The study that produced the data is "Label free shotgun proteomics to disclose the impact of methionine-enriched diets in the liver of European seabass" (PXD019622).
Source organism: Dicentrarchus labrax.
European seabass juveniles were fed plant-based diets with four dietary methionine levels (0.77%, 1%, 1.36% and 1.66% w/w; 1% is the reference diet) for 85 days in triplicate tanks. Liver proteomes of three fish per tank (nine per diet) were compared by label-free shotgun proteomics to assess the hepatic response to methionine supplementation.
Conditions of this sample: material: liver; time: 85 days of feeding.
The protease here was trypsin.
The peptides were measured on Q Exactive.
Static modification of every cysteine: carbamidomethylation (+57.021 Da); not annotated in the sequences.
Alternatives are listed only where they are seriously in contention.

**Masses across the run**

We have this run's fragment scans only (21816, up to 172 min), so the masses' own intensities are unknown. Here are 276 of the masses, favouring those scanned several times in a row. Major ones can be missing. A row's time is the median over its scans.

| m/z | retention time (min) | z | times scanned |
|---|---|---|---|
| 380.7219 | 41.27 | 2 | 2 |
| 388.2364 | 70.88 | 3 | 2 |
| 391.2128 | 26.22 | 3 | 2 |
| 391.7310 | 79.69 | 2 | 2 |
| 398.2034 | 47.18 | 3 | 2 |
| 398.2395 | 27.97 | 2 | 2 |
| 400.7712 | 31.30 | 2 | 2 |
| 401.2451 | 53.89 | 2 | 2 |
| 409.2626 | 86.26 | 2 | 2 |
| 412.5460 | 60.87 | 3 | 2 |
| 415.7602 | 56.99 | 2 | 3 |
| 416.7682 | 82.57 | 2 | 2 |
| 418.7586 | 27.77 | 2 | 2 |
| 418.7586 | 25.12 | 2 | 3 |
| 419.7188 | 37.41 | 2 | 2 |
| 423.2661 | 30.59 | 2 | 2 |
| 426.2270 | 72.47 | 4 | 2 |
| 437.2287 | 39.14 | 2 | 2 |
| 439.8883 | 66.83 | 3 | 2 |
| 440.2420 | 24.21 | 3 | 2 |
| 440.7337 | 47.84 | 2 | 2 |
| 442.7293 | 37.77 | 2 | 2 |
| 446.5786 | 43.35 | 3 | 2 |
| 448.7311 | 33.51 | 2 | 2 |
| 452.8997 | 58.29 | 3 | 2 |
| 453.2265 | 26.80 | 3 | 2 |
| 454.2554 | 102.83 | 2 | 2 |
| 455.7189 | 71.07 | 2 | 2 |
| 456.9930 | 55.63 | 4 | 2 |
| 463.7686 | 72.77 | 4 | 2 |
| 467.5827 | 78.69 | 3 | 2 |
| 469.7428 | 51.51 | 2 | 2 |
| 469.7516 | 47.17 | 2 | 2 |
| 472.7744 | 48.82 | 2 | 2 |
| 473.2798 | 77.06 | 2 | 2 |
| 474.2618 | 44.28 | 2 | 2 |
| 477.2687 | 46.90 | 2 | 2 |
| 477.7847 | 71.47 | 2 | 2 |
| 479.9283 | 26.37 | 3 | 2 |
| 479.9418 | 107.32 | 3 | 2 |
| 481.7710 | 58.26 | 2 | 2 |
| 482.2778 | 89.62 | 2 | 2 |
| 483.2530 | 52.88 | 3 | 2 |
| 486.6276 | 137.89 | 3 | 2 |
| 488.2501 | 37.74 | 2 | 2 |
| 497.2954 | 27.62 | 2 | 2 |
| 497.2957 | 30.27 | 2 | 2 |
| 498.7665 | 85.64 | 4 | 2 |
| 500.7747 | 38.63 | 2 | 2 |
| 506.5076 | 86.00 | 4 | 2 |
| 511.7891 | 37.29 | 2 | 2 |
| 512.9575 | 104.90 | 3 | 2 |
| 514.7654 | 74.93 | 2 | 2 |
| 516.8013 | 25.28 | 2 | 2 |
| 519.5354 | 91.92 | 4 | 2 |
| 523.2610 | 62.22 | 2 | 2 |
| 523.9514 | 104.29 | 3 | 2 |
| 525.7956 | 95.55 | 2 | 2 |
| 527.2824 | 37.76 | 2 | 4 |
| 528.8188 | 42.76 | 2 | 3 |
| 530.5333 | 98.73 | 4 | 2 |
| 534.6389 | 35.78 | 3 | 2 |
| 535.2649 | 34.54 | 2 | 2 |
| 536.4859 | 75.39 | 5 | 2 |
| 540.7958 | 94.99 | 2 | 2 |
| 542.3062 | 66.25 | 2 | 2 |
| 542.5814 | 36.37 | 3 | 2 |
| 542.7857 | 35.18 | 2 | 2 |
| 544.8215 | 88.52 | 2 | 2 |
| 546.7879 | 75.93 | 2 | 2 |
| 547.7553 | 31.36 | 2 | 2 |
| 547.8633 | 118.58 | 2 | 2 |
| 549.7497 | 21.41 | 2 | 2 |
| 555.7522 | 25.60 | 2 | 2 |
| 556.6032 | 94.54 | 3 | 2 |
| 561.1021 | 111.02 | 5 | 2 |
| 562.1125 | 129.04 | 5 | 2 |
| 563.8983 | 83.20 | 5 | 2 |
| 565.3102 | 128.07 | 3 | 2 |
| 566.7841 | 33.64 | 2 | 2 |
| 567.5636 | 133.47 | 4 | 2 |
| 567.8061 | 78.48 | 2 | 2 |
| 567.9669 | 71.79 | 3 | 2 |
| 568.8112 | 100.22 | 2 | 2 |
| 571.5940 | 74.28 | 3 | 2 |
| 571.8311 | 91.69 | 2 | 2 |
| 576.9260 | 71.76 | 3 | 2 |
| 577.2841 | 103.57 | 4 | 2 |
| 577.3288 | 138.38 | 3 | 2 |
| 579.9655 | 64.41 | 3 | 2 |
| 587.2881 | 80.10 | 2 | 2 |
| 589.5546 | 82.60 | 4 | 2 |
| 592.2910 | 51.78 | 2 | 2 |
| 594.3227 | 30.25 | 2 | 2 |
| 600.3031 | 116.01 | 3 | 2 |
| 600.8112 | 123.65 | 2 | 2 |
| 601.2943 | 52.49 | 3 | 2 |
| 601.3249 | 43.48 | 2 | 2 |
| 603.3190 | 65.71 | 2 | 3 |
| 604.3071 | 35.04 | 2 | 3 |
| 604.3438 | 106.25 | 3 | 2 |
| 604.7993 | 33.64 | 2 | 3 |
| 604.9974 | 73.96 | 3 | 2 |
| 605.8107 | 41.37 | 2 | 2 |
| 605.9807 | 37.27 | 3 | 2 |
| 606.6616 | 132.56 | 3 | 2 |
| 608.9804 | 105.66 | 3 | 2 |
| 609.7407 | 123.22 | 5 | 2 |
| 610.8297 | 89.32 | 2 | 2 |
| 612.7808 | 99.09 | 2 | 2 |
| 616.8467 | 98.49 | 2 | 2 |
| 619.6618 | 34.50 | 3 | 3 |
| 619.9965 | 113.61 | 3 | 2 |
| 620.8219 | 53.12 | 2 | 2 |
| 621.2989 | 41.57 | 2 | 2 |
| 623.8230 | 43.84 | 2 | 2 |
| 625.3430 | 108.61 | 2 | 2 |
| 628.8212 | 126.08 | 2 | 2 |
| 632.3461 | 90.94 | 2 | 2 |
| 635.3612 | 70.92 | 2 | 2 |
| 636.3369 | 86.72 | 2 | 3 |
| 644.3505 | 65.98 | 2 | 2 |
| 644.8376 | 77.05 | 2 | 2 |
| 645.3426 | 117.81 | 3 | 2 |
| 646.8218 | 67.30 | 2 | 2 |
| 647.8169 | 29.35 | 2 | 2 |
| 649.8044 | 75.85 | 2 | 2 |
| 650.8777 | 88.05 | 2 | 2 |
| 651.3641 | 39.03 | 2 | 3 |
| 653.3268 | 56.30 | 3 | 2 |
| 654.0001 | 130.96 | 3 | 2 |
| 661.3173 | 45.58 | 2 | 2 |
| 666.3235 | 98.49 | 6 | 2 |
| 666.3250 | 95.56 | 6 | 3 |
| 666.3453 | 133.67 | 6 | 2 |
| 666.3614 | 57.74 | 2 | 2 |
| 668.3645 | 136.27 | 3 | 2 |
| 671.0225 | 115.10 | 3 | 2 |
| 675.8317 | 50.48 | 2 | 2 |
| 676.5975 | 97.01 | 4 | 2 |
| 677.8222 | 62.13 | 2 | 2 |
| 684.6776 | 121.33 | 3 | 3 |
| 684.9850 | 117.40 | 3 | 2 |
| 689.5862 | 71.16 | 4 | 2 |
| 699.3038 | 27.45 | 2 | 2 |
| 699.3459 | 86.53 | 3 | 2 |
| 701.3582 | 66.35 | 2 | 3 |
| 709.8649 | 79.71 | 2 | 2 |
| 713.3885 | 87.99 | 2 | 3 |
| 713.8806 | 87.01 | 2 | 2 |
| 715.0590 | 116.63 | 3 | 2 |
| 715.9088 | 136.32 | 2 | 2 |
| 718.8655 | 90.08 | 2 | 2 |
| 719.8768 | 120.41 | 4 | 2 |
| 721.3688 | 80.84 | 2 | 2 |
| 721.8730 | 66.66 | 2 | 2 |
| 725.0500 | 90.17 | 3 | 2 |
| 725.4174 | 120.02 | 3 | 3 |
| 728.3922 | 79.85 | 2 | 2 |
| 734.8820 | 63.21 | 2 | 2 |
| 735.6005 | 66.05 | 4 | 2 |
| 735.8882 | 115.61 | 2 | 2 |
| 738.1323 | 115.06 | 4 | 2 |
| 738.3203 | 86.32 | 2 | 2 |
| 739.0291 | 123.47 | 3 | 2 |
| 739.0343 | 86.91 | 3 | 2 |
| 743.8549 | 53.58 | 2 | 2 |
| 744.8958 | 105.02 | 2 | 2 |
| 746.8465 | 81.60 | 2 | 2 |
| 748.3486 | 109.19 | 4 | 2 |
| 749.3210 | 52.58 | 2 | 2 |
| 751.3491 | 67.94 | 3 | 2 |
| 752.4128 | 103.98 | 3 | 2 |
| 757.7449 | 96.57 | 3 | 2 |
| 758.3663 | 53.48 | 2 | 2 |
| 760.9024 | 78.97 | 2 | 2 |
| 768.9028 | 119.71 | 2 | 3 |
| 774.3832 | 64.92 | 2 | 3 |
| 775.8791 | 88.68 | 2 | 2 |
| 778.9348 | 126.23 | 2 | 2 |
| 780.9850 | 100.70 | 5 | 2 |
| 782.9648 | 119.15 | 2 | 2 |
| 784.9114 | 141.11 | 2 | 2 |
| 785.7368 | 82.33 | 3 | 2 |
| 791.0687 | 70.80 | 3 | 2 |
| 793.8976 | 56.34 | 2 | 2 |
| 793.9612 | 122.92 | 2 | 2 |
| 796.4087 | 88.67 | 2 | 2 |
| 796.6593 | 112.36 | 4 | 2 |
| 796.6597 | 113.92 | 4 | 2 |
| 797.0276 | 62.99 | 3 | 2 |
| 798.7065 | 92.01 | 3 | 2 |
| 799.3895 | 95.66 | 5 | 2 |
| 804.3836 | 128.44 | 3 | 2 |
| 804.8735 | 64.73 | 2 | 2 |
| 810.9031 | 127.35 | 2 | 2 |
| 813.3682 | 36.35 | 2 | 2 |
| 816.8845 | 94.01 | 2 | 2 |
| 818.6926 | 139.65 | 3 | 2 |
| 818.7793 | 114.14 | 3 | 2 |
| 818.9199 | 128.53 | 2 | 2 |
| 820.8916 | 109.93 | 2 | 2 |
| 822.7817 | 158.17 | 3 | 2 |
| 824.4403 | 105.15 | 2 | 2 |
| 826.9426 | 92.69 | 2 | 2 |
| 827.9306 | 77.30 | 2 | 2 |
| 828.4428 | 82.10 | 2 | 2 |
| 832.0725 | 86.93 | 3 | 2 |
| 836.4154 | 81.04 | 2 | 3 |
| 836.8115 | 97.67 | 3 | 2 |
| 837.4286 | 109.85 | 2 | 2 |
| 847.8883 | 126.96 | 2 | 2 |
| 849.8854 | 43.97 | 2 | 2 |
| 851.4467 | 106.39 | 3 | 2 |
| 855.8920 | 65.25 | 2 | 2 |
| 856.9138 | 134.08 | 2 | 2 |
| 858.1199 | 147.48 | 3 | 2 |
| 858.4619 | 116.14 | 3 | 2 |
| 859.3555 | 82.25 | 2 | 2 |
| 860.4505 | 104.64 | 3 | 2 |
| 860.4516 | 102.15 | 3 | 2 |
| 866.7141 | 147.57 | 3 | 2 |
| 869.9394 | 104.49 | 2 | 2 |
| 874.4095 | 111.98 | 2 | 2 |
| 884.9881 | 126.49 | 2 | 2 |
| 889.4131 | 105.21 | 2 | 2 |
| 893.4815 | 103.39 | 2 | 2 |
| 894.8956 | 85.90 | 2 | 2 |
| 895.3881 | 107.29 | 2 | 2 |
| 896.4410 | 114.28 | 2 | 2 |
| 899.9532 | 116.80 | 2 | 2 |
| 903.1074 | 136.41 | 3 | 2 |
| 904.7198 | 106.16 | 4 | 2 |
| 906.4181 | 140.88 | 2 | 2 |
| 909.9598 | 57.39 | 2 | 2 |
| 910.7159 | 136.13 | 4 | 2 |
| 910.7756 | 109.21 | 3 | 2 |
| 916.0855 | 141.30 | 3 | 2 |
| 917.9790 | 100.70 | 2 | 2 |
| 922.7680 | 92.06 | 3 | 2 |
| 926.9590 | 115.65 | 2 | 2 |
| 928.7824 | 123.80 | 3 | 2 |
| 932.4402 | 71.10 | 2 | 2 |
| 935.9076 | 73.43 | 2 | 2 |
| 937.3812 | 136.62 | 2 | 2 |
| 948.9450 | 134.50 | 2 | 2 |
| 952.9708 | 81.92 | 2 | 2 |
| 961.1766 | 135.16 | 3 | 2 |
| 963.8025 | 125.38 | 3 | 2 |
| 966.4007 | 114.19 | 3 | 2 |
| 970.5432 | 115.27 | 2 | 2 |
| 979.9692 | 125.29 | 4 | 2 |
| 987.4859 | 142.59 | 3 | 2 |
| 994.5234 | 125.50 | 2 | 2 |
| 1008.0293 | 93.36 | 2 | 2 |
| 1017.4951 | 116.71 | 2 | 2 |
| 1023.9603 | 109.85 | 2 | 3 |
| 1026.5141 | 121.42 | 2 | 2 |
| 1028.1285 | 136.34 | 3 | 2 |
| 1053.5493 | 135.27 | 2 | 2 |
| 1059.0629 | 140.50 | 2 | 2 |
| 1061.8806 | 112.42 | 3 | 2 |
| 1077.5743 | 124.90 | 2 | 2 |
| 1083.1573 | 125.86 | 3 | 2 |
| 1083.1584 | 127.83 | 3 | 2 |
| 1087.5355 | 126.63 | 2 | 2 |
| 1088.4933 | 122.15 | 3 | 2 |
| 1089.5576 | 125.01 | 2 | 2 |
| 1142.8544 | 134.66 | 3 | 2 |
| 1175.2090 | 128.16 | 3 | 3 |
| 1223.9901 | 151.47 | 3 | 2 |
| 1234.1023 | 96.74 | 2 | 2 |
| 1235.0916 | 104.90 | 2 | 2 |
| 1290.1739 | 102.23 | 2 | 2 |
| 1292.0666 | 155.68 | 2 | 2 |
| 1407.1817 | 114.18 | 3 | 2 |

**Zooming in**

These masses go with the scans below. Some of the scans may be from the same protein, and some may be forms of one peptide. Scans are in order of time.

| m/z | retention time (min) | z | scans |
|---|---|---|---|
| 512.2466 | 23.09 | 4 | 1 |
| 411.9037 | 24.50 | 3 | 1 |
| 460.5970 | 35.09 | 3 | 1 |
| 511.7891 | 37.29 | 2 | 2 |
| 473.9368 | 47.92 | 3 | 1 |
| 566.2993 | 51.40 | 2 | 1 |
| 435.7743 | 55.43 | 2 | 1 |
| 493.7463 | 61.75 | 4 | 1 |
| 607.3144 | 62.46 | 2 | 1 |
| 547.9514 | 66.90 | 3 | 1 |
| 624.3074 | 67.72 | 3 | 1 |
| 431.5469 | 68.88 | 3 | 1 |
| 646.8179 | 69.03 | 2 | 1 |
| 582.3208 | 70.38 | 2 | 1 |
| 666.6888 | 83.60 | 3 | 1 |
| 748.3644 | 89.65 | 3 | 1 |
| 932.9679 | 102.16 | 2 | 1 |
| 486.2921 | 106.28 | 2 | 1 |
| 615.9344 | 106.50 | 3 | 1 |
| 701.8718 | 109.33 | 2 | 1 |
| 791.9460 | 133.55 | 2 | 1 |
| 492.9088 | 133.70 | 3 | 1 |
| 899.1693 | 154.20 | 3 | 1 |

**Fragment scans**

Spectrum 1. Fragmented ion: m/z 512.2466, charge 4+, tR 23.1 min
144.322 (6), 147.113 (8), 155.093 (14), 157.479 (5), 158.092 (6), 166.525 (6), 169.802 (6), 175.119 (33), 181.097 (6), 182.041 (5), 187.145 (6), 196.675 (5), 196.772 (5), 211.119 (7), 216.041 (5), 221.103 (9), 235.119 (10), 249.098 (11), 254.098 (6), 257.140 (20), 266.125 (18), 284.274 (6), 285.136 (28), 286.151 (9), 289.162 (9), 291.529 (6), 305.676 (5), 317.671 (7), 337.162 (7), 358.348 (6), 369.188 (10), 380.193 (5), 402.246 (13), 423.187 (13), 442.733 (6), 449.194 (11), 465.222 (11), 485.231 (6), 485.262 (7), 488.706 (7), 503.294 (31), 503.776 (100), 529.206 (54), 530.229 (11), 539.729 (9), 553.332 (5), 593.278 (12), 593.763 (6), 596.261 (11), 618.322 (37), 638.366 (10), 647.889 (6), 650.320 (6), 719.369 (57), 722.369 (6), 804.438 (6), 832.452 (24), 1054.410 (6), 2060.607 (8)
Peptide call: HQAQQHDMTHLTDTVQR (0.99)
What each peak is: 175.119 -> y(1); 402.246 -> y(3); 503.294 -> y(4); 618.322 -> y(5); 719.369 -> y(6); 832.452 -> y(7); 485.262 -> y(8)^2; 485.231 -> y(12)^3; 266.125 -> b(2); 337.162 -> b(3); 465.222 -> b(4); 593.278 -> b(5); 423.187 -> b(7)^2; 488.706 -> b(8)^2; 158.092 -> y(1)-17; 286.151 -> y(2)-17; 249.098 -> b(2)-17; 530.229 -> b(9)-18^2

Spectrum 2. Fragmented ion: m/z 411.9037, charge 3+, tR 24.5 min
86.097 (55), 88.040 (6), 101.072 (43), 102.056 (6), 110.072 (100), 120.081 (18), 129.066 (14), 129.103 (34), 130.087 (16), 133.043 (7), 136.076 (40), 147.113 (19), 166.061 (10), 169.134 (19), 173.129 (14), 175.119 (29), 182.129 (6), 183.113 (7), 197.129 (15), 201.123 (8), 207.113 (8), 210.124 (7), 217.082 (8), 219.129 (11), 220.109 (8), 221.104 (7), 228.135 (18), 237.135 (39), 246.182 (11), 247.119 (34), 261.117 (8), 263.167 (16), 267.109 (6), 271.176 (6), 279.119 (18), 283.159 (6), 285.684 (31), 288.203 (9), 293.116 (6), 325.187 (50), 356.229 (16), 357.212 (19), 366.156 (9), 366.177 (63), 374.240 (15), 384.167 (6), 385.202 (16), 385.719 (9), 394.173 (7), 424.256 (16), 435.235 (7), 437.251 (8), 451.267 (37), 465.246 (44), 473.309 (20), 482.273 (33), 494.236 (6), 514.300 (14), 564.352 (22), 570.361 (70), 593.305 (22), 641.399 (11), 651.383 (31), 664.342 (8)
Peptide call: VHEVQAPVQVK (0.99)
What each peak is: 147.113 -> y(1); 246.182 -> y(2); 374.240 -> y(3); 473.309 -> y(4); 570.361 -> y(5); 285.684 -> y(5)^2; 641.399 -> y(6); 237.135 -> b(2); 366.177 -> b(3); 465.246 -> b(4); 593.305 -> b(5); 664.342 -> b(6); 129.103 -> y(1)-18; 130.087 -> y(1)-17; 356.229 -> y(3)-18; 357.212 -> y(3)-17; 437.251 -> a(4); 325.187 -> internal PVQ; 424.256 -> internal PVQV; 494.236 -> internal HEVQ; 101.072 -> imm Q; 102.056 -> imm E; 110.072 -> imm H

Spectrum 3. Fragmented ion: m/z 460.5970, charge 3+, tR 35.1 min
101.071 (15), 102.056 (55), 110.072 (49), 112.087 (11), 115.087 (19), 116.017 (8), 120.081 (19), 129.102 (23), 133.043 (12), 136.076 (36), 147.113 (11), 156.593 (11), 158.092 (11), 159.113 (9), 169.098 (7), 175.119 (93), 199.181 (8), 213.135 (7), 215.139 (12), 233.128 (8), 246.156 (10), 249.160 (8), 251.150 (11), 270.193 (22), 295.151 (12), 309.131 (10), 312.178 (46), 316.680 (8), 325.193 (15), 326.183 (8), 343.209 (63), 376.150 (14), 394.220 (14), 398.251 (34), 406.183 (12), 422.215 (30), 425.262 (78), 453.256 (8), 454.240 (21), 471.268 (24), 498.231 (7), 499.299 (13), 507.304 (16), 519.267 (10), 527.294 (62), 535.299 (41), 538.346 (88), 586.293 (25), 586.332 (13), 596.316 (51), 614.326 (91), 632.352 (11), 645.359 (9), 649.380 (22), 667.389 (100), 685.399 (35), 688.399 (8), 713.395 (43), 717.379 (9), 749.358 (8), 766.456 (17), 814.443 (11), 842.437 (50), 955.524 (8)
Peptide call: RLQESVELLHR (0.99)
What each peak is: 175.119 -> y(1); 312.178 -> y(2); 156.593 -> y(2)^2; 425.262 -> y(3); 213.135 -> y(3)^2; 538.346 -> y(4); 667.389 -> y(5); 766.456 -> y(6); 270.193 -> b(2); 398.251 -> b(3); 527.294 -> b(4); 614.326 -> b(5); 713.395 -> b(6); 842.437 -> b(7); 955.524 -> b(8); 158.092 -> y(1)-17; 295.151 -> y(2)-17; 649.380 -> y(5)-18; 325.193 -> y(5)-18^2; 596.316 -> b(5)-18; 499.299 -> a(4); 586.332 -> a(5); 685.399 -> a(6); 814.443 -> a(7); 251.150 -> internal LH; 101.071 -> imm Q; 102.056 -> imm E; 110.072 -> imm H; 112.087 -> imm R-17

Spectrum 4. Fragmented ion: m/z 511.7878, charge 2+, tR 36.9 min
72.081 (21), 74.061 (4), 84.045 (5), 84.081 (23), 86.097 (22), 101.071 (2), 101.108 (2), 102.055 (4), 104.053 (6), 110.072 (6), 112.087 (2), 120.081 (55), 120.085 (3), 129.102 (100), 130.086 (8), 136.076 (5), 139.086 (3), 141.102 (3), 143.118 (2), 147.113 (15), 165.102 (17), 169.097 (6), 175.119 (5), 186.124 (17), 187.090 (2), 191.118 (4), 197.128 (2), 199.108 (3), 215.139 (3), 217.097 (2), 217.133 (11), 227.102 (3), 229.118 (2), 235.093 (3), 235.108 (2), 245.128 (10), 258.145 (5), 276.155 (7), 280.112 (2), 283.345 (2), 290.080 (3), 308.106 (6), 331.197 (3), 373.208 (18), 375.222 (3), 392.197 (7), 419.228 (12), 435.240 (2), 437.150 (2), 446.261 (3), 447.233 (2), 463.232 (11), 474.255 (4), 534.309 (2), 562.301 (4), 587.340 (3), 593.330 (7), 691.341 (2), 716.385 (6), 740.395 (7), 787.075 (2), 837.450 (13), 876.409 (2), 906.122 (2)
Peptide call: GKPFFAVEK (0.99)
What each peak is: 147.113 -> y(1); 276.155 -> y(2); 375.222 -> y(3); 446.261 -> y(4); 593.330 -> y(5); 740.395 -> y(6); 837.450 -> y(7); 419.228 -> y(7)^2; 186.124 -> b(2); 129.102 -> y(1)-18; 130.086 -> y(1)-17; 258.145 -> y(2)-18; 169.097 -> b(2)-17; 392.197 -> internal PFF; 463.232 -> internal PFFA; 562.301 -> internal PFFAV; 691.341 -> internal PFFAVE; 72.081 -> imm V; 84.045 -> imm E-18; 84.081 -> imm K-17; 101.108 -> imm K; 102.055 -> imm E; 120.081 -> imm F

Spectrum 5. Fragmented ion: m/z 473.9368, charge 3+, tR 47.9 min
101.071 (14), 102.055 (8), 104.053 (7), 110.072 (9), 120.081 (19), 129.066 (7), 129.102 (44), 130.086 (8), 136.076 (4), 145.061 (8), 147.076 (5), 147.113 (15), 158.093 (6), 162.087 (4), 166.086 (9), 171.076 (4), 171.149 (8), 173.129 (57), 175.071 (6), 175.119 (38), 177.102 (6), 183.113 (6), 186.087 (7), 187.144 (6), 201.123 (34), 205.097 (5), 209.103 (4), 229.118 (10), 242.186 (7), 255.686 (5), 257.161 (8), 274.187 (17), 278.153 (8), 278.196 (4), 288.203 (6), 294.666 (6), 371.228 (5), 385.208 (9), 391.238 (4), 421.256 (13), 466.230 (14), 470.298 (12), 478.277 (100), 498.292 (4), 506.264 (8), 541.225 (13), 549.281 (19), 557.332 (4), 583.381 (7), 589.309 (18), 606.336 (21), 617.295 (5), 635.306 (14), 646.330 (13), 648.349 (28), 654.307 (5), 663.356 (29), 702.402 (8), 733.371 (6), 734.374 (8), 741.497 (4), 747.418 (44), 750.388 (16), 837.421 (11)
Peptide call: LKEVLSSGQGFVR (0.98)
What each peak is: 175.119 -> y(1); 274.187 -> y(2); 421.256 -> y(3); 478.277 -> y(4); 606.336 -> y(5); 663.356 -> y(6); 750.388 -> y(7); 837.421 -> y(8); 242.186 -> b(2); 371.228 -> b(3); 470.298 -> b(4); 583.381 -> b(5); 158.093 -> y(1)-17; 257.161 -> y(2)-17; 589.309 -> y(5)-17; 646.330 -> y(6)-17; 145.061 -> internal SG; 147.076 -> internal SS-28; 173.129 -> internal LS-28; 175.071 -> internal SS; 177.102 -> internal GF-28; 183.113 -> internal LS-18; 186.087 -> internal GQ; 201.123 -> internal LS; 205.097 -> internal GF; 229.118 -> internal EV; 101.071 -> imm Q; 102.055 -> imm E; 120.081 -> imm F

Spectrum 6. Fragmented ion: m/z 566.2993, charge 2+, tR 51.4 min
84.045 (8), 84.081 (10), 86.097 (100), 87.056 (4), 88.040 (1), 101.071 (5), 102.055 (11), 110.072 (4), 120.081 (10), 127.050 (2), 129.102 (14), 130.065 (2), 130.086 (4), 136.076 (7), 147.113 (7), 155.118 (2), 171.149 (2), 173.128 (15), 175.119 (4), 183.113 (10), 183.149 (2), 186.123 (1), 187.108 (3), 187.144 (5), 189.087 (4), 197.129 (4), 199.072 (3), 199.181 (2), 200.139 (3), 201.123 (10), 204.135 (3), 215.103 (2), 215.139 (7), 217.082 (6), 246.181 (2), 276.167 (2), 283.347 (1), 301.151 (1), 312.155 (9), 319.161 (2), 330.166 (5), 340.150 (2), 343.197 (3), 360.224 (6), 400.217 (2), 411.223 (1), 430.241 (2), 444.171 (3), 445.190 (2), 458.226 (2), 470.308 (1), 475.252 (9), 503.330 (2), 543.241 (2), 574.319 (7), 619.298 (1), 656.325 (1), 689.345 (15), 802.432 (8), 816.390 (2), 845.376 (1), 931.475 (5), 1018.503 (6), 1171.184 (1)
Peptide call: ISELDVDNVK (0.99)
What each peak is: 147.113 -> y(1); 246.181 -> y(2); 360.224 -> y(3); 475.252 -> y(4); 574.319 -> y(5); 689.345 -> y(6); 802.432 -> y(7); 931.475 -> y(8); 1018.503 -> y(9); 201.123 -> b(2); 330.166 -> b(3); 129.102 -> y(1)-18; 130.086 -> y(1)-17; 343.197 -> y(3)-17; 458.226 -> y(4)-17; 183.113 -> b(2)-18; 312.155 -> b(3)-18; 173.128 -> a(2); 187.108 -> internal DV-28; 189.087 -> internal SE-28; 199.072 -> internal SE-18; 215.103 -> internal DV; 217.082 -> internal SE; 444.171 -> internal DVDN; 445.190 -> internal SELD; 84.045 -> imm E-18; 84.081 -> imm K-17; 86.097 -> imm L/I; 87.056 -> imm N; 88.040 -> imm D; 102.055 -> imm E

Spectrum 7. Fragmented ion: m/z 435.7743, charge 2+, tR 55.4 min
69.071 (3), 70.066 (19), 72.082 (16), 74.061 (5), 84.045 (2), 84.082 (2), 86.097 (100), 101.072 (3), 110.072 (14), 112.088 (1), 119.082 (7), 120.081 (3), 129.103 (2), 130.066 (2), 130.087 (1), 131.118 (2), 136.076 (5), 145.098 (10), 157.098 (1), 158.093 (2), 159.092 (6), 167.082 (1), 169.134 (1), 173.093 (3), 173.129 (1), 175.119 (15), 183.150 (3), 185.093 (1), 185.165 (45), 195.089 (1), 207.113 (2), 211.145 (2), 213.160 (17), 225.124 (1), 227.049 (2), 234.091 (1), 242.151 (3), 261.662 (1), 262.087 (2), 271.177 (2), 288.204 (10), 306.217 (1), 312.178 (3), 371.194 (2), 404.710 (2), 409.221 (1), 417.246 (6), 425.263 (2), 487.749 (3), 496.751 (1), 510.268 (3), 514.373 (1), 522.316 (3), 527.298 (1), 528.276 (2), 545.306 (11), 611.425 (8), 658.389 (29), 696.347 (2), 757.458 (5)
Peptide call: IVLQELR (0.85); alternatively LVLQELR (0.10)
What each peak is (top candidate): 175.119 -> y(1); 288.204 -> y(2); 417.246 -> y(3); 545.306 -> y(4); 658.389 -> y(5); 757.458 -> y(6); 213.160 -> b(2); 158.093 -> y(1)-17; 271.177 -> y(2)-17; 527.298 -> y(4)-18; 528.276 -> y(4)-17; 185.165 -> a(2); 242.151 -> internal LQ; 371.194 -> internal LQE; 72.082 -> imm V; 84.045 -> imm E-18; 86.097 -> imm L/I; 101.072 -> imm Q; 112.088 -> imm R-17

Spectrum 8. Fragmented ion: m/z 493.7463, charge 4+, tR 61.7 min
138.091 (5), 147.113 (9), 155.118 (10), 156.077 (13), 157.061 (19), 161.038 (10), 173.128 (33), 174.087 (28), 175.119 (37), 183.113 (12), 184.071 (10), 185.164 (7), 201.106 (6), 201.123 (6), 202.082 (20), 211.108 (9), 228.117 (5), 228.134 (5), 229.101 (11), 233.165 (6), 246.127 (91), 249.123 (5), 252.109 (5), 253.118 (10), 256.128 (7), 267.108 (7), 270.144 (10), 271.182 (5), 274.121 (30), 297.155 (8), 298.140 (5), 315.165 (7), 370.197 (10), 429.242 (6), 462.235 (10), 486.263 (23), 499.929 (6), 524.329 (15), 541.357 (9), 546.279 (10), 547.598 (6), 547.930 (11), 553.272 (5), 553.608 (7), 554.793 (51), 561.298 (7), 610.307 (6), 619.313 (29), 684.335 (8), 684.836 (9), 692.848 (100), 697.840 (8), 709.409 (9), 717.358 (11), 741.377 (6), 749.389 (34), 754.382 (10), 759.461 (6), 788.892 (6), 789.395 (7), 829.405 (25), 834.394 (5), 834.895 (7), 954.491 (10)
Peptide call: NSICIFEHNMGQPLRR (0.99)
What each peak is: 175.119 -> y(1); 541.357 -> y(4); 271.182 -> y(4)^2; 429.242 -> y(7)^2; 486.263 -> y(8)^2; 554.793 -> y(9)^2; 370.197 -> y(9)^3; 619.313 -> y(10)^2; 692.848 -> y(11)^2; 462.235 -> y(11)^3; 749.389 -> y(12)^2; 499.929 -> y(12)^3; 829.405 -> y(13)^2; 553.272 -> y(13)^3; 202.082 -> b(2); 315.165 -> b(3); 524.329 -> y(4)-17; 709.409 -> y(6)-17; 954.491 -> y(8)-17; 546.279 -> y(9)-17^2; 610.307 -> y(10)-18^2; 684.335 -> y(11)-17^2; 184.071 -> b(2)-18; 297.155 -> b(3)-18; 298.140 -> b(3)-17; 174.087 -> a(2); 173.128 -> internal SI-28; 183.113 -> internal SI-18; 201.123 -> internal SI; 246.127 -> internal IC-28; 252.109 -> internal HN; 267.108 -> internal EH; 274.121 -> internal IC; 553.608 -> y(13)^3 iso1; 684.836 -> y(11)-17^2 iso1

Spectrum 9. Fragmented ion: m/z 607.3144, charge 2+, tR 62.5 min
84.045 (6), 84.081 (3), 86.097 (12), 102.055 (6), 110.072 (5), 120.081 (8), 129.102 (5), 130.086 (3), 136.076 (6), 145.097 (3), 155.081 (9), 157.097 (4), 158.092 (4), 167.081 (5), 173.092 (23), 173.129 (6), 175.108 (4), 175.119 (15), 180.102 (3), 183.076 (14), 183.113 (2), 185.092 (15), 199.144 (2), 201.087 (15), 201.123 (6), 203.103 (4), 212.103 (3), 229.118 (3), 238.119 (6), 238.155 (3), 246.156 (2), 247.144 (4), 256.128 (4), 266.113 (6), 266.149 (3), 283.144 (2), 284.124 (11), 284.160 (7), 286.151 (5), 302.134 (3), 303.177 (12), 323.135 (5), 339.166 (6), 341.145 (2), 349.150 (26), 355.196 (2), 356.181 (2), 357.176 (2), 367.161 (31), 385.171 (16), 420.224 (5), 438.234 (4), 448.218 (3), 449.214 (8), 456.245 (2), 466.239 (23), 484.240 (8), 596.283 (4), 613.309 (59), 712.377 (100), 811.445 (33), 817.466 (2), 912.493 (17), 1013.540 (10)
Peptide call: EATTVVFYGAR (0.99)
What each peak is: 175.119 -> y(1); 246.156 -> y(2); 303.177 -> y(3); 466.239 -> y(4); 613.309 -> y(5); 712.377 -> y(6); 811.445 -> y(7); 912.493 -> y(8); 1013.540 -> y(9); 201.087 -> b(2); 302.134 -> b(3); 158.092 -> y(1)-17; 286.151 -> y(3)-17; 449.214 -> y(4)-17; 596.283 -> y(5)-17; 183.076 -> b(2)-18; 284.124 -> b(3)-18; 385.171 -> b(4)-18; 484.240 -> b(5)-18; 102.055 -> a(1); 173.092 -> a(2); 173.129 -> internal TV-28; 175.108 -> internal TT-28; 183.113 -> internal TV-18; 185.092 -> internal TT-18; 199.144 -> internal VV; 201.123 -> internal TV; 203.103 -> internal TT; 247.144 -> internal VF; 84.045 -> imm E-18; 120.081 -> imm F; 136.076 -> imm Y

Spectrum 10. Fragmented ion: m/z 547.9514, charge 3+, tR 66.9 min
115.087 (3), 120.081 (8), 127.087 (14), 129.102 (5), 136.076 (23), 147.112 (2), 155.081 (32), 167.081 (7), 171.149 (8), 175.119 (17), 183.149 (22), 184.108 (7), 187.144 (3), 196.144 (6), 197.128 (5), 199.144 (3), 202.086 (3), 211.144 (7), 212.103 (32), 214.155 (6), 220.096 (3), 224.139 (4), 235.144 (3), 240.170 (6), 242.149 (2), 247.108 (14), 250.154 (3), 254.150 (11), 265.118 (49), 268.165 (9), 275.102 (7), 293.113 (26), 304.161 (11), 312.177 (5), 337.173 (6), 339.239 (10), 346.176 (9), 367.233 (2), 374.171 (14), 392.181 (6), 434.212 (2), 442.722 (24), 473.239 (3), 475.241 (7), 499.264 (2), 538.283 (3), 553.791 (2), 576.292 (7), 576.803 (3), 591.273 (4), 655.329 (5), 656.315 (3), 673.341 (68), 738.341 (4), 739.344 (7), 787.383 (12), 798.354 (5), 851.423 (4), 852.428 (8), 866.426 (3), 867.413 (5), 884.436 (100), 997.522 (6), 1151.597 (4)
Peptide call: EYVVGPLPNPTYHR (0.99)
What each peak is: 175.119 -> y(1); 312.177 -> y(2); 475.241 -> y(3); 576.292 -> y(4); 673.341 -> y(5); 337.173 -> y(5)^2; 787.383 -> y(6); 884.436 -> y(7); 442.722 -> y(7)^2; 997.522 -> y(8); 499.264 -> y(8)^2; 1151.597 -> y(10); 293.113 -> b(2); 392.181 -> b(3); 655.329 -> y(5)-18; 656.315 -> y(5)-17; 866.426 -> y(7)-18; 867.413 -> y(7)-17; 434.212 -> y(7)-17^2; 275.102 -> b(2)-18; 374.171 -> b(3)-18; 473.239 -> b(4)-18; 265.118 -> a(2); 127.087 -> internal GP-28; 155.081 -> internal GP; 171.149 -> internal VV-28; 183.149 -> internal PL-28; 184.108 -> internal PN-28; 199.144 -> internal VV; 211.144 -> internal PL; 212.103 -> internal PN; 254.150 -> internal VGP; 268.165 -> internal GPL; 367.233 -> internal VGPL; 136.076 -> imm Y

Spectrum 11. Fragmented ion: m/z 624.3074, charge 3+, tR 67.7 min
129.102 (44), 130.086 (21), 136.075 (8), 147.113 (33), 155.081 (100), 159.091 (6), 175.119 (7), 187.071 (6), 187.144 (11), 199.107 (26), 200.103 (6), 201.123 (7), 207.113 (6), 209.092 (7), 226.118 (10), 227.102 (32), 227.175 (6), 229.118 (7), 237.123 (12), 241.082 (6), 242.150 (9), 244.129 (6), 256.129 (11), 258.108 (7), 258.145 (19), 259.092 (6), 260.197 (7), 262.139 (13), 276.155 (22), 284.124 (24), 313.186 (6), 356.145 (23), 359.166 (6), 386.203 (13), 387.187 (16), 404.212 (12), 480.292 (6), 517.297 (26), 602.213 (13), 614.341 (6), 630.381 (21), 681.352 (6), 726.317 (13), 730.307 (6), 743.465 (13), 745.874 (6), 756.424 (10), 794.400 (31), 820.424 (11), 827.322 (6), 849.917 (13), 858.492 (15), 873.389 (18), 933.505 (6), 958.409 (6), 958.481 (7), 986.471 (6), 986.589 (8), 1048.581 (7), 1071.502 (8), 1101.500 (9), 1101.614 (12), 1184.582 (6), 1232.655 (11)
Peptide call: GPEPEEMDKDIILQEK (0.99)
What each peak is: 147.113 -> y(1); 276.155 -> y(2); 404.212 -> y(3); 517.297 -> y(4); 630.381 -> y(5); 743.465 -> y(6); 858.492 -> y(7); 986.589 -> y(8); 1101.614 -> y(9); 1232.655 -> y(10); 681.352 -> y(11)^2; 745.874 -> y(12)^2; 794.400 -> y(13)^2; 155.081 -> b(2); 284.124 -> b(3); 129.102 -> y(1)-18; 130.086 -> y(1)-17; 258.145 -> y(2)-18; 386.203 -> y(3)-18; 387.187 -> y(3)-17; 849.917 -> y(14)-18^2; 256.129 -> a(3); 199.107 -> internal PE-28; 201.123 -> internal DI-28; 209.092 -> internal PE-18; 227.102 -> internal PE; 227.175 -> internal II; 229.118 -> internal DI; 241.082 -> internal EE-18; 242.150 -> internal LQ; 244.129 -> internal DK; 258.108 -> internal QE; 259.092 -> internal EE; 356.145 -> internal EPE; 602.213 -> internal PEEMD; 730.307 -> internal PEEMDK

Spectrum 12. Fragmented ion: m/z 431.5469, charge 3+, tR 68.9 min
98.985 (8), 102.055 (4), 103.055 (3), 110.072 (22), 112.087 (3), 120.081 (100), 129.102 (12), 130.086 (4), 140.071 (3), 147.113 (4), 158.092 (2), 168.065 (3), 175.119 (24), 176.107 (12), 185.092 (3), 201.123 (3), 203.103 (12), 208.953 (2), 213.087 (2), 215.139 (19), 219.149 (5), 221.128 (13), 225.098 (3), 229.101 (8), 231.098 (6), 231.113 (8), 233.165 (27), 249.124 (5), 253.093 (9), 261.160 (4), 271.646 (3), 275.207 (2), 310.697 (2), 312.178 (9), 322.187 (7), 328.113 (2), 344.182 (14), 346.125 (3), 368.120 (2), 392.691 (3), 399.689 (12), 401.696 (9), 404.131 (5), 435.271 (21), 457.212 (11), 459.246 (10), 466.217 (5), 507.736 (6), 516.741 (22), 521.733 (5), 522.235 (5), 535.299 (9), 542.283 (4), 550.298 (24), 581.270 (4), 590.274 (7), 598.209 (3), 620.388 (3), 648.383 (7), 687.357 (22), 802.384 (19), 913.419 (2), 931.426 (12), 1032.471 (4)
Peptide call: IFTEDHDLFR (0.99)
What each peak is: 175.119 -> y(1); 322.187 -> y(2); 435.271 -> y(3); 550.298 -> y(4); 687.357 -> y(5); 344.182 -> y(5)^2; 802.384 -> y(6); 401.696 -> y(6)^2; 931.426 -> y(7); 466.217 -> y(7)^2; 1032.471 -> y(8); 516.741 -> y(8)^2; 590.274 -> y(9)^2; 261.160 -> b(2); 158.092 -> y(1)-17; 392.691 -> y(6)-18^2; 913.419 -> y(7)-18; 457.212 -> y(7)-18^2; 507.736 -> y(8)-18^2; 581.270 -> y(9)-18^2; 233.165 -> a(2); 203.103 -> internal TE-28; 213.087 -> internal TE-18; 221.128 -> internal FT-28; 225.098 -> internal DH-28; 231.098 -> internal TE; 231.113 -> internal FT-18; 249.124 -> internal FT; 253.093 -> internal DH; 328.113 -> internal TED-18; 346.125 -> internal TED; 368.120 -> internal DHD; 102.055 -> imm E; 110.072 -> imm H; 112.087 -> imm R-17; 120.081 -> imm F

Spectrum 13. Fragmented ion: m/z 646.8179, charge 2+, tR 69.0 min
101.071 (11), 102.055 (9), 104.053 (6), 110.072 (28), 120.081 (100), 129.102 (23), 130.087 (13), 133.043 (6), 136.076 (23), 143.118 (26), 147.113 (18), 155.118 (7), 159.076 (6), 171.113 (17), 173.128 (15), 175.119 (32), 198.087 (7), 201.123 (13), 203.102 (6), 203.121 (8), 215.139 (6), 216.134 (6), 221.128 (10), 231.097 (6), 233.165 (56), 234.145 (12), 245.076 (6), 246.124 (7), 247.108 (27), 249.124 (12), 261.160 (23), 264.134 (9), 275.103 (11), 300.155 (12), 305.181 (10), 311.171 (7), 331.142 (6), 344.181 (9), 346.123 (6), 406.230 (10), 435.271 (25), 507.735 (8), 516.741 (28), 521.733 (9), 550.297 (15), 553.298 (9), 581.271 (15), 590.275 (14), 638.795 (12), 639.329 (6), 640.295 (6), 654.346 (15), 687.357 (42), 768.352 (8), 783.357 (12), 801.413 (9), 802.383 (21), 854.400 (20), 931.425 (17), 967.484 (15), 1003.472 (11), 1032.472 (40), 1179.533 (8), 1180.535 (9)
Same neutral mass as scan 12, at another charge and at about the same time. Recurring here: scan 12's y(4), y(5), y(5)^2, y(6), y(7), y(8), y(8)^2 and y(9)^2.
Peptide call: IFTEDHDLFR (0.99)
What each peak is: 175.119 -> y(1); 435.271 -> y(3); 550.297 -> y(4); 687.357 -> y(5); 344.181 -> y(5)^2; 802.383 -> y(6); 931.425 -> y(7); 1032.472 -> y(8); 516.741 -> y(8)^2; 1179.533 -> y(9); 590.275 -> y(9)^2; 261.160 -> b(2); 507.735 -> y(8)-18^2; 581.271 -> y(9)-18^2; 233.165 -> a(2); 203.102 -> internal TE-28; 221.128 -> internal FT-28; 231.097 -> internal TE; 245.076 -> internal ED; 249.124 -> internal FT; 346.123 -> internal TED; 102.055 -> imm E; 110.072 -> imm H; 120.081 -> imm F; 1180.535 -> y(9) iso1

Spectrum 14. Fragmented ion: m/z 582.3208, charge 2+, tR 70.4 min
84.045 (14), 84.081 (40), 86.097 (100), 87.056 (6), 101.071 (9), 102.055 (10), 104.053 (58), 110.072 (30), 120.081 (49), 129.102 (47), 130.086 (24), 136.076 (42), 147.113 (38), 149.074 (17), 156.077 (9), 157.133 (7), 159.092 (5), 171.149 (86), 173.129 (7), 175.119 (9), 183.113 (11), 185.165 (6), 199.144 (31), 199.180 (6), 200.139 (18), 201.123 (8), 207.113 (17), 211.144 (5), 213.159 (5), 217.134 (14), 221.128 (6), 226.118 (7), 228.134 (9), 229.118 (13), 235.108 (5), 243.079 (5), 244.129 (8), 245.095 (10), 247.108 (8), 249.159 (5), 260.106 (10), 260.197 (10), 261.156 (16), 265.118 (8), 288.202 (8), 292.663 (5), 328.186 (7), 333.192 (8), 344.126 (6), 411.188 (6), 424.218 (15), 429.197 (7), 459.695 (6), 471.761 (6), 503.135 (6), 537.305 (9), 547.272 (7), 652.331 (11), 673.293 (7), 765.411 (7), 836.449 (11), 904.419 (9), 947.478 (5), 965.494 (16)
Peptide call: VVEALDLYNK (0.99)
What each peak is: 147.113 -> y(1); 261.156 -> y(2); 424.218 -> y(3); 537.305 -> y(4); 652.331 -> y(5); 765.411 -> y(6); 836.449 -> y(7); 965.494 -> y(8); 199.144 -> b(2); 328.186 -> b(3); 129.102 -> y(1)-18; 130.086 -> y(1)-17; 244.129 -> y(2)-17; 947.478 -> y(8)-18; 171.149 -> a(2); 201.123 -> internal VE-28; 229.118 -> internal VE; 429.197 -> internal EALD; 84.045 -> imm E-18; 84.081 -> imm K-17; 86.097 -> imm L/I; 87.056 -> imm N; 102.055 -> imm E; 136.076 -> imm Y

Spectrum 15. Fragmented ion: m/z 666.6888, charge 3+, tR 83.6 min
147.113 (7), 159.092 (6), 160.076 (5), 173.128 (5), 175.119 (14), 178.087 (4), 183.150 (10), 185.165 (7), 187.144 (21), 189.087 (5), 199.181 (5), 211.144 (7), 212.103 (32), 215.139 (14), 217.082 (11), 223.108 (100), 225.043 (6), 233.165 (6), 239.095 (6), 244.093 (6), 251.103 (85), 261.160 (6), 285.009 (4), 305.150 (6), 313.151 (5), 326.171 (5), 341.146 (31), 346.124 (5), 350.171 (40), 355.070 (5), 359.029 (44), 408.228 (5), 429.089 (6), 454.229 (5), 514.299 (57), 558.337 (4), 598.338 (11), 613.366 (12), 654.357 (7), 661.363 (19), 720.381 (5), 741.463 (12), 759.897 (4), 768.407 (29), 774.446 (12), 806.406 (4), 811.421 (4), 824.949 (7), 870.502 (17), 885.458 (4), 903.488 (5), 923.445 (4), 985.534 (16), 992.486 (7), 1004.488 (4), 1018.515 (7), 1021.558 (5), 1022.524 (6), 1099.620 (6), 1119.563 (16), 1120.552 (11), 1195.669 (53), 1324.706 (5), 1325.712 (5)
Peptide call: SYVLPNEPIDEKVPLER (0.99)
What each peak is: 175.119 -> y(1); 514.299 -> y(4); 613.366 -> y(5); 741.463 -> y(6); 870.502 -> y(7); 985.534 -> y(8); 1195.669 -> y(10); 598.338 -> y(10)^2; 1324.706 -> y(11); 768.407 -> y(13)^2; 824.949 -> y(14)^2; 251.103 -> b(2); 350.171 -> b(3); 759.897 -> y(13)-17^2; 223.108 -> a(2); 183.150 -> internal LP-28; 211.144 -> internal LP; 212.103 -> internal PN; 244.093 -> internal NE; 326.171 -> internal PID; 341.146 -> internal PNE; 454.229 -> internal LPNE; 1325.712 -> y(11) iso1

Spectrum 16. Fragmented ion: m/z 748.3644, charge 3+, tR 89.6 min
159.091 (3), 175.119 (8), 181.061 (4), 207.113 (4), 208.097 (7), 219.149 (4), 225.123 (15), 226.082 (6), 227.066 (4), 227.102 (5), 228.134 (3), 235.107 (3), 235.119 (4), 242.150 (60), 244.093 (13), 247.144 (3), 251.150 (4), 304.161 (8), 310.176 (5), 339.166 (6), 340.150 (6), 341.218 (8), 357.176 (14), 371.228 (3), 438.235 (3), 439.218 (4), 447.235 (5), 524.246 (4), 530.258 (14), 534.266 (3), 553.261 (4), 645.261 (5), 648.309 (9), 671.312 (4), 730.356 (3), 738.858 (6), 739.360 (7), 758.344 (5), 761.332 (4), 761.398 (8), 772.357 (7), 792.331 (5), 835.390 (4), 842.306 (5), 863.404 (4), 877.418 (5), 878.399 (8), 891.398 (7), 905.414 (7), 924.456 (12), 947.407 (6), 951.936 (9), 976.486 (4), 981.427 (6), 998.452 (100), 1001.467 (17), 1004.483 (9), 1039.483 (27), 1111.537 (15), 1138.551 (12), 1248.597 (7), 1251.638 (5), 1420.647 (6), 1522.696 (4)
Peptide call: LQVFSFTGDHLPENQPEER (0.99)
What each peak is: 175.119 -> y(1); 304.161 -> y(2); 530.258 -> y(4); 772.357 -> y(6); 998.452 -> y(8); 1111.537 -> y(9); 1248.597 -> y(10); 1420.647 -> y(12); 878.399 -> y(15)^2; 951.936 -> y(16)^2; 1001.467 -> y(17)^2; 242.150 -> b(2); 341.218 -> b(3); 981.427 -> y(8)-17; 225.123 -> b(2)-17; 207.113 -> internal FS-28; 219.149 -> internal VF-28; 226.082 -> internal EN-18; 227.102 -> internal PE; 228.134 -> internal QV; 235.107 -> internal FS; 244.093 -> internal EN; 247.144 -> internal VF; 251.150 -> internal HL

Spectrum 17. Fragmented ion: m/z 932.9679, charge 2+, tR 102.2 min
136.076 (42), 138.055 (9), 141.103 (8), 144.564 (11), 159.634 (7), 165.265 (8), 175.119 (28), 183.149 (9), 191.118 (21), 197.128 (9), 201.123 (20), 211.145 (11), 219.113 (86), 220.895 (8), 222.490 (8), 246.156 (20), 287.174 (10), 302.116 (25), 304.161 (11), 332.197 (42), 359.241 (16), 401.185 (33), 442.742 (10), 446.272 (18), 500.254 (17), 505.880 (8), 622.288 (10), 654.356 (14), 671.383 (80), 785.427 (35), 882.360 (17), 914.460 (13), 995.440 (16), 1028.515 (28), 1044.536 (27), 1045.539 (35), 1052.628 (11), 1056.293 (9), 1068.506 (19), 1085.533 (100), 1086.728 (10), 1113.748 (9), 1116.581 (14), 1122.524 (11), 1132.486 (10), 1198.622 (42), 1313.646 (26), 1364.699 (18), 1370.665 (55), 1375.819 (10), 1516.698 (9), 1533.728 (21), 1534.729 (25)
Peptide call: FALYGDLGNENPQSLAR (0.99)
What each peak is: 175.119 -> y(1); 246.156 -> y(2); 359.241 -> y(3); 446.272 -> y(4); 671.383 -> y(6); 785.427 -> y(7); 914.460 -> y(8); 1028.515 -> y(9); 1085.533 -> y(10); 1198.622 -> y(11); 1313.646 -> y(12); 1370.665 -> y(13); 1533.728 -> y(14); 219.113 -> b(2); 332.197 -> b(3); 654.356 -> y(6)-17; 1068.506 -> y(10)-17; 1516.698 -> y(14)-17; 191.118 -> a(2); 201.123 -> internal SL; 136.076 -> imm Y; 1534.729 -> y(14) iso1

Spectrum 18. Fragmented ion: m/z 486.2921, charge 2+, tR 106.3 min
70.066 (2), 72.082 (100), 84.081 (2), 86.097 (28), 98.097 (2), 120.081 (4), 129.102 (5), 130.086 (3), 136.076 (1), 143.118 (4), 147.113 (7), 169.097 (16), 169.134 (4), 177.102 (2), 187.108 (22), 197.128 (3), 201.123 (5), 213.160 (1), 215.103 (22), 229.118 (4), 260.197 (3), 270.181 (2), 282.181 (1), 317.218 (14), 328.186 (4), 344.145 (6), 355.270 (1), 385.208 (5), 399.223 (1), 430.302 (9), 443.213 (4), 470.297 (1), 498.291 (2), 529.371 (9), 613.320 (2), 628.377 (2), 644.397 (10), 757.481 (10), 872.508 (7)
Peptide call: VDLDVLGLK (0.99)
What each peak is: 147.113 -> y(1); 260.197 -> y(2); 317.218 -> y(3); 430.302 -> y(4); 529.371 -> y(5); 644.397 -> y(6); 757.481 -> y(7); 872.508 -> y(8); 215.103 -> b(2); 328.186 -> b(3); 443.213 -> b(4); 129.102 -> y(1)-18; 130.086 -> y(1)-17; 187.108 -> a(2); 201.123 -> internal DL-28; 213.160 -> internal VL; 229.118 -> internal DL; 270.181 -> internal VLG; 344.145 -> internal DLD; 385.208 -> internal DVLG; 72.082 -> imm V; 84.081 -> imm K-17; 86.097 -> imm L/I

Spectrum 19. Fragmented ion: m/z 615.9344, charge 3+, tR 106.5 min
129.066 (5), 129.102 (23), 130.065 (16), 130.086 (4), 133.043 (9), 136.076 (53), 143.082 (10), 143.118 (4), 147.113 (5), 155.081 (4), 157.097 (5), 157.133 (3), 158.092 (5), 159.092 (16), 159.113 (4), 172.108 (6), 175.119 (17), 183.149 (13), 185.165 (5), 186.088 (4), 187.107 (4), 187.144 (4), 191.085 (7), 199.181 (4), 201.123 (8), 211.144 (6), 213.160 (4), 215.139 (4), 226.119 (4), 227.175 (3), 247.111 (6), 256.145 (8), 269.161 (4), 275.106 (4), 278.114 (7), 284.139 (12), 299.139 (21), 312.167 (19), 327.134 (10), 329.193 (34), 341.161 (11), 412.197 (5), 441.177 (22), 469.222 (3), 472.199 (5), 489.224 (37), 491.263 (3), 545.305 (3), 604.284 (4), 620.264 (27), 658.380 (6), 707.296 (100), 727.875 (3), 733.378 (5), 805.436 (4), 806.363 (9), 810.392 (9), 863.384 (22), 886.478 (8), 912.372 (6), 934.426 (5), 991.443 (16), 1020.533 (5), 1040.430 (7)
Peptide call: unassigned

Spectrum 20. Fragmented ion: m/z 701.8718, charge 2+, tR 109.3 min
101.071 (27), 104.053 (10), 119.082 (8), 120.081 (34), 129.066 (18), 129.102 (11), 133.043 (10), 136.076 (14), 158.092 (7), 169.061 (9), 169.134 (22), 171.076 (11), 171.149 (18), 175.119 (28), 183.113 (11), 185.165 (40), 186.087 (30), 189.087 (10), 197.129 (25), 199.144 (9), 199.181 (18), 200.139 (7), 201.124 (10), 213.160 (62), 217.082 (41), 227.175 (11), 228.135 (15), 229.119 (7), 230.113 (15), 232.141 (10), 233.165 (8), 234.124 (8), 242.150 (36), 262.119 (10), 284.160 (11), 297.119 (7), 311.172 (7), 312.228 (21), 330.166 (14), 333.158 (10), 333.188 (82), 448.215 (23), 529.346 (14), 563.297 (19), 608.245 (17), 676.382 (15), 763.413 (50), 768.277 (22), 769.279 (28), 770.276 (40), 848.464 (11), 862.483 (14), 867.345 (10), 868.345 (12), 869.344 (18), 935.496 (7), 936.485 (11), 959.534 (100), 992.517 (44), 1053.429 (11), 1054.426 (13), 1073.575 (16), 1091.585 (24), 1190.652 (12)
Peptide call: TDLNPVSLSMLGR (0.99)
What each peak is: 175.119 -> y(1); 232.141 -> y(2); 563.297 -> y(5); 676.382 -> y(6); 763.413 -> y(7); 862.483 -> y(8); 959.534 -> y(9); 1073.575 -> y(10); 217.082 -> b(2); 330.166 -> b(3); 158.092 -> y(1)-17; 189.087 -> a(2); 284.160 -> internal PVS; 311.172 -> internal NPV; 104.053 -> imm M

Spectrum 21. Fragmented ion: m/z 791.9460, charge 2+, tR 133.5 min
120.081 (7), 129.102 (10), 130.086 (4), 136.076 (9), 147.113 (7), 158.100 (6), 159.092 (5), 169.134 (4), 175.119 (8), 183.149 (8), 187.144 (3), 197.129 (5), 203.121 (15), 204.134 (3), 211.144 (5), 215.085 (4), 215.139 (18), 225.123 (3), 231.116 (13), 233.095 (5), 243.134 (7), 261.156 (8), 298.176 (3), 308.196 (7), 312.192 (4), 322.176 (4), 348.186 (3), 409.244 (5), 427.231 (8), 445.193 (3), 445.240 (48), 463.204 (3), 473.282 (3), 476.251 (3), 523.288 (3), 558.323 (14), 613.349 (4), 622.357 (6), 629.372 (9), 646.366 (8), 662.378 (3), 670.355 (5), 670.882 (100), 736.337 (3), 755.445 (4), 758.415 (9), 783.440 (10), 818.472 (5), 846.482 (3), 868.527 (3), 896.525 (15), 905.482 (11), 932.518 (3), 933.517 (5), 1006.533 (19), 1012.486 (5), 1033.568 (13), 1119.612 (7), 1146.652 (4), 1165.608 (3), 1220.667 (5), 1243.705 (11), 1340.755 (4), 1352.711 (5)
Peptide call: ELPPLTNFILPSGGK (0.99)
What each peak is: 147.113 -> y(1); 204.134 -> y(2); 261.156 -> y(3); 348.186 -> y(4); 445.240 -> y(5); 558.323 -> y(6); 818.472 -> y(8); 932.518 -> y(9); 1033.568 -> y(10); 1146.652 -> y(11); 1243.705 -> y(12); 622.357 -> y(12)^2; 1340.755 -> y(13); 670.882 -> y(13)^2; 243.134 -> b(2); 129.102 -> y(1)-18; 130.086 -> y(1)-17; 427.231 -> y(5)-18; 613.349 -> y(12)-18^2; 225.123 -> b(2)-18; 322.176 -> b(3)-18; 215.139 -> a(2); 312.192 -> a(3); 183.149 -> internal LP-28; 211.144 -> internal LP; 298.176 -> internal LPS; 308.196 -> internal LPP; 409.244 -> internal PPLT; 476.251 -> internal LTNF; 523.288 -> internal PPLTN; 670.355 -> internal PPLTNF; 120.081 -> imm F

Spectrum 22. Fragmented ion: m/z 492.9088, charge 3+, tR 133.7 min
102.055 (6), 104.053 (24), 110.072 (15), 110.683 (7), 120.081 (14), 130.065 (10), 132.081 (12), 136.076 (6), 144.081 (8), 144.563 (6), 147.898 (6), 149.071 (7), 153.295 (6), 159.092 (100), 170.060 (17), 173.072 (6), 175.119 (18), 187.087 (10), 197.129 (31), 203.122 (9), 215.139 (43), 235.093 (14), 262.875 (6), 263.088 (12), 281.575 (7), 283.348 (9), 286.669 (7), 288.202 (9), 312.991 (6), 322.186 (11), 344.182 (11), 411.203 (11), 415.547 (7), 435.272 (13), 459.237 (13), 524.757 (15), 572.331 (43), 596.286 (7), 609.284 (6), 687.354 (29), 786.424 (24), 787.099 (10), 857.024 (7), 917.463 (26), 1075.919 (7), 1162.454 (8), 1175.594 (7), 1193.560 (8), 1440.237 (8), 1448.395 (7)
Peptide call: ELWMMVDHLFR (0.99)
What each peak is: 175.119 -> y(1); 322.186 -> y(2); 435.272 -> y(3); 572.331 -> y(4); 286.669 -> y(4)^2; 687.354 -> y(5); 344.182 -> y(5)^2; 786.424 -> y(6); 917.463 -> y(7); 459.237 -> y(7)^2; 524.757 -> y(8)^2; 609.284 -> y(9)-17^2; 411.203 -> b(3)-18; 102.055 -> a(1); 215.139 -> a(2); 235.093 -> internal MM-28; 263.088 -> internal MM; 104.053 -> imm M; 110.072 -> imm H; 120.081 -> imm F; 159.092 -> imm W

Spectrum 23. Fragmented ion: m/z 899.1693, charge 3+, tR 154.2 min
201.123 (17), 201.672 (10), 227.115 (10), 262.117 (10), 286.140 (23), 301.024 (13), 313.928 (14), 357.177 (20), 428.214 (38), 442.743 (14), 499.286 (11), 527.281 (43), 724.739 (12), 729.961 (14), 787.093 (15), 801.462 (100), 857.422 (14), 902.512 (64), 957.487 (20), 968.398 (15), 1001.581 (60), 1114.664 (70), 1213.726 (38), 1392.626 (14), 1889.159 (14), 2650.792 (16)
Peptide call: ADVAAVVMQEGLANLVLVTPAMTLLR (0.90)
What each peak is: 801.462 -> y(7); 902.512 -> y(8); 1001.581 -> y(9); 1114.664 -> y(10); 1213.726 -> y(11); 286.140 -> b(3); 357.177 -> b(4); 428.214 -> b(5); 527.281 -> b(6); 499.286 -> a(6); 201.123 -> internal VT

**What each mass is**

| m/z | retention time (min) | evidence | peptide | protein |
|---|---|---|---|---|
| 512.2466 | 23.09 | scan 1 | HQAQQHDMTHLTDTVQR | VPS35 endosomal protein-sorting factor-like (E6ZGL1) |
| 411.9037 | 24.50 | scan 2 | VHEVQAPVQVK | Metadherin a (A0A8C4HU69) |
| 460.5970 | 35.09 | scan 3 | RLQESVELLHR | sfxn5a |
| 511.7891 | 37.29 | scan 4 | GKPFFAVEK | lpp |
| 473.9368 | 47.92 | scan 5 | LKEVLSSGQGFVR | Metadherin a (A0A8C4HU69) |
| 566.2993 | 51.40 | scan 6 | ISELDVDNVK | phosphoinositide 5-phosphatase (A0A8C4F5I7) |
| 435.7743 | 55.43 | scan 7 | IVLQELR | Ubiquitin-conjugating enzyme E2 variant 2 (A0A8C4IRR3) |
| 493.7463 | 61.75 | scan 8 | NSICIFEHNMGQPLRR | aoc2 |
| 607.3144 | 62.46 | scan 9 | EATTVVFYGAR | aoc2 |
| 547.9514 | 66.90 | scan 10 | EYVVGPLPNPTYHR | aoc2 |
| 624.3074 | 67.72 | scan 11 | GPEPEEMDKDIILQEK | septin2 |
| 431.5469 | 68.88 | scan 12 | IFTEDHDLFR | acadl |
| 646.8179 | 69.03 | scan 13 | IFTEDHDLFR | acadl |
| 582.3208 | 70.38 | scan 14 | VVEALDLYNK | stam2 |
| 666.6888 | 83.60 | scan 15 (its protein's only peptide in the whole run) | SYVLPNEPIDEKVPLER | endog (rests on one peptide) |
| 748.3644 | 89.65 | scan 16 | LQVFSFTGDHLPENQPEER | aoc2 |
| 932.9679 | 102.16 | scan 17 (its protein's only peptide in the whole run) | FALYGDLGNENPQSLAR | acp7 (rests on one peptide) |
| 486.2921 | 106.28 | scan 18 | VDLDVLGLK | aoc2 |
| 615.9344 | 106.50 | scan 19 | not assigned | - |
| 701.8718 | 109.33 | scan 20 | TDLNPVSLSMLGR | Metadherin a (A0A8C4HU69) |
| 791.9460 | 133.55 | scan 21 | ELPPLTNFILPSGGK | mmab |
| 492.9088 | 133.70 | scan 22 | ELWMMVDHLFR | phosphoinositide 5-phosphatase (A0A8C4F5I7) |
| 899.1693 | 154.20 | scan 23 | ADVAAVVMQEGLANLVLVTPAMTLLR | pelo |

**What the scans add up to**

- Scans 2, 5 and 20: 3 peptides of Metadherin a (A0A8C4HU69). These scans cover residues 20-32, 150-160 and 326-338 of its 811 residues.
- Scans 6 and 22: 2 peptides of phosphoinositide 5-phosphatase (A0A8C4F5I7). These scans cover residues 412-421 and 704-714 of its 865 residues.
- Scans 8, 9, 10, 16 and 18: 5 peptides of Amine oxidase (aoc2, A0A8C4DNA7). These scans cover residues 117-127, 132-145, 414-429, 515-523 and 592-610 of its 754 residues.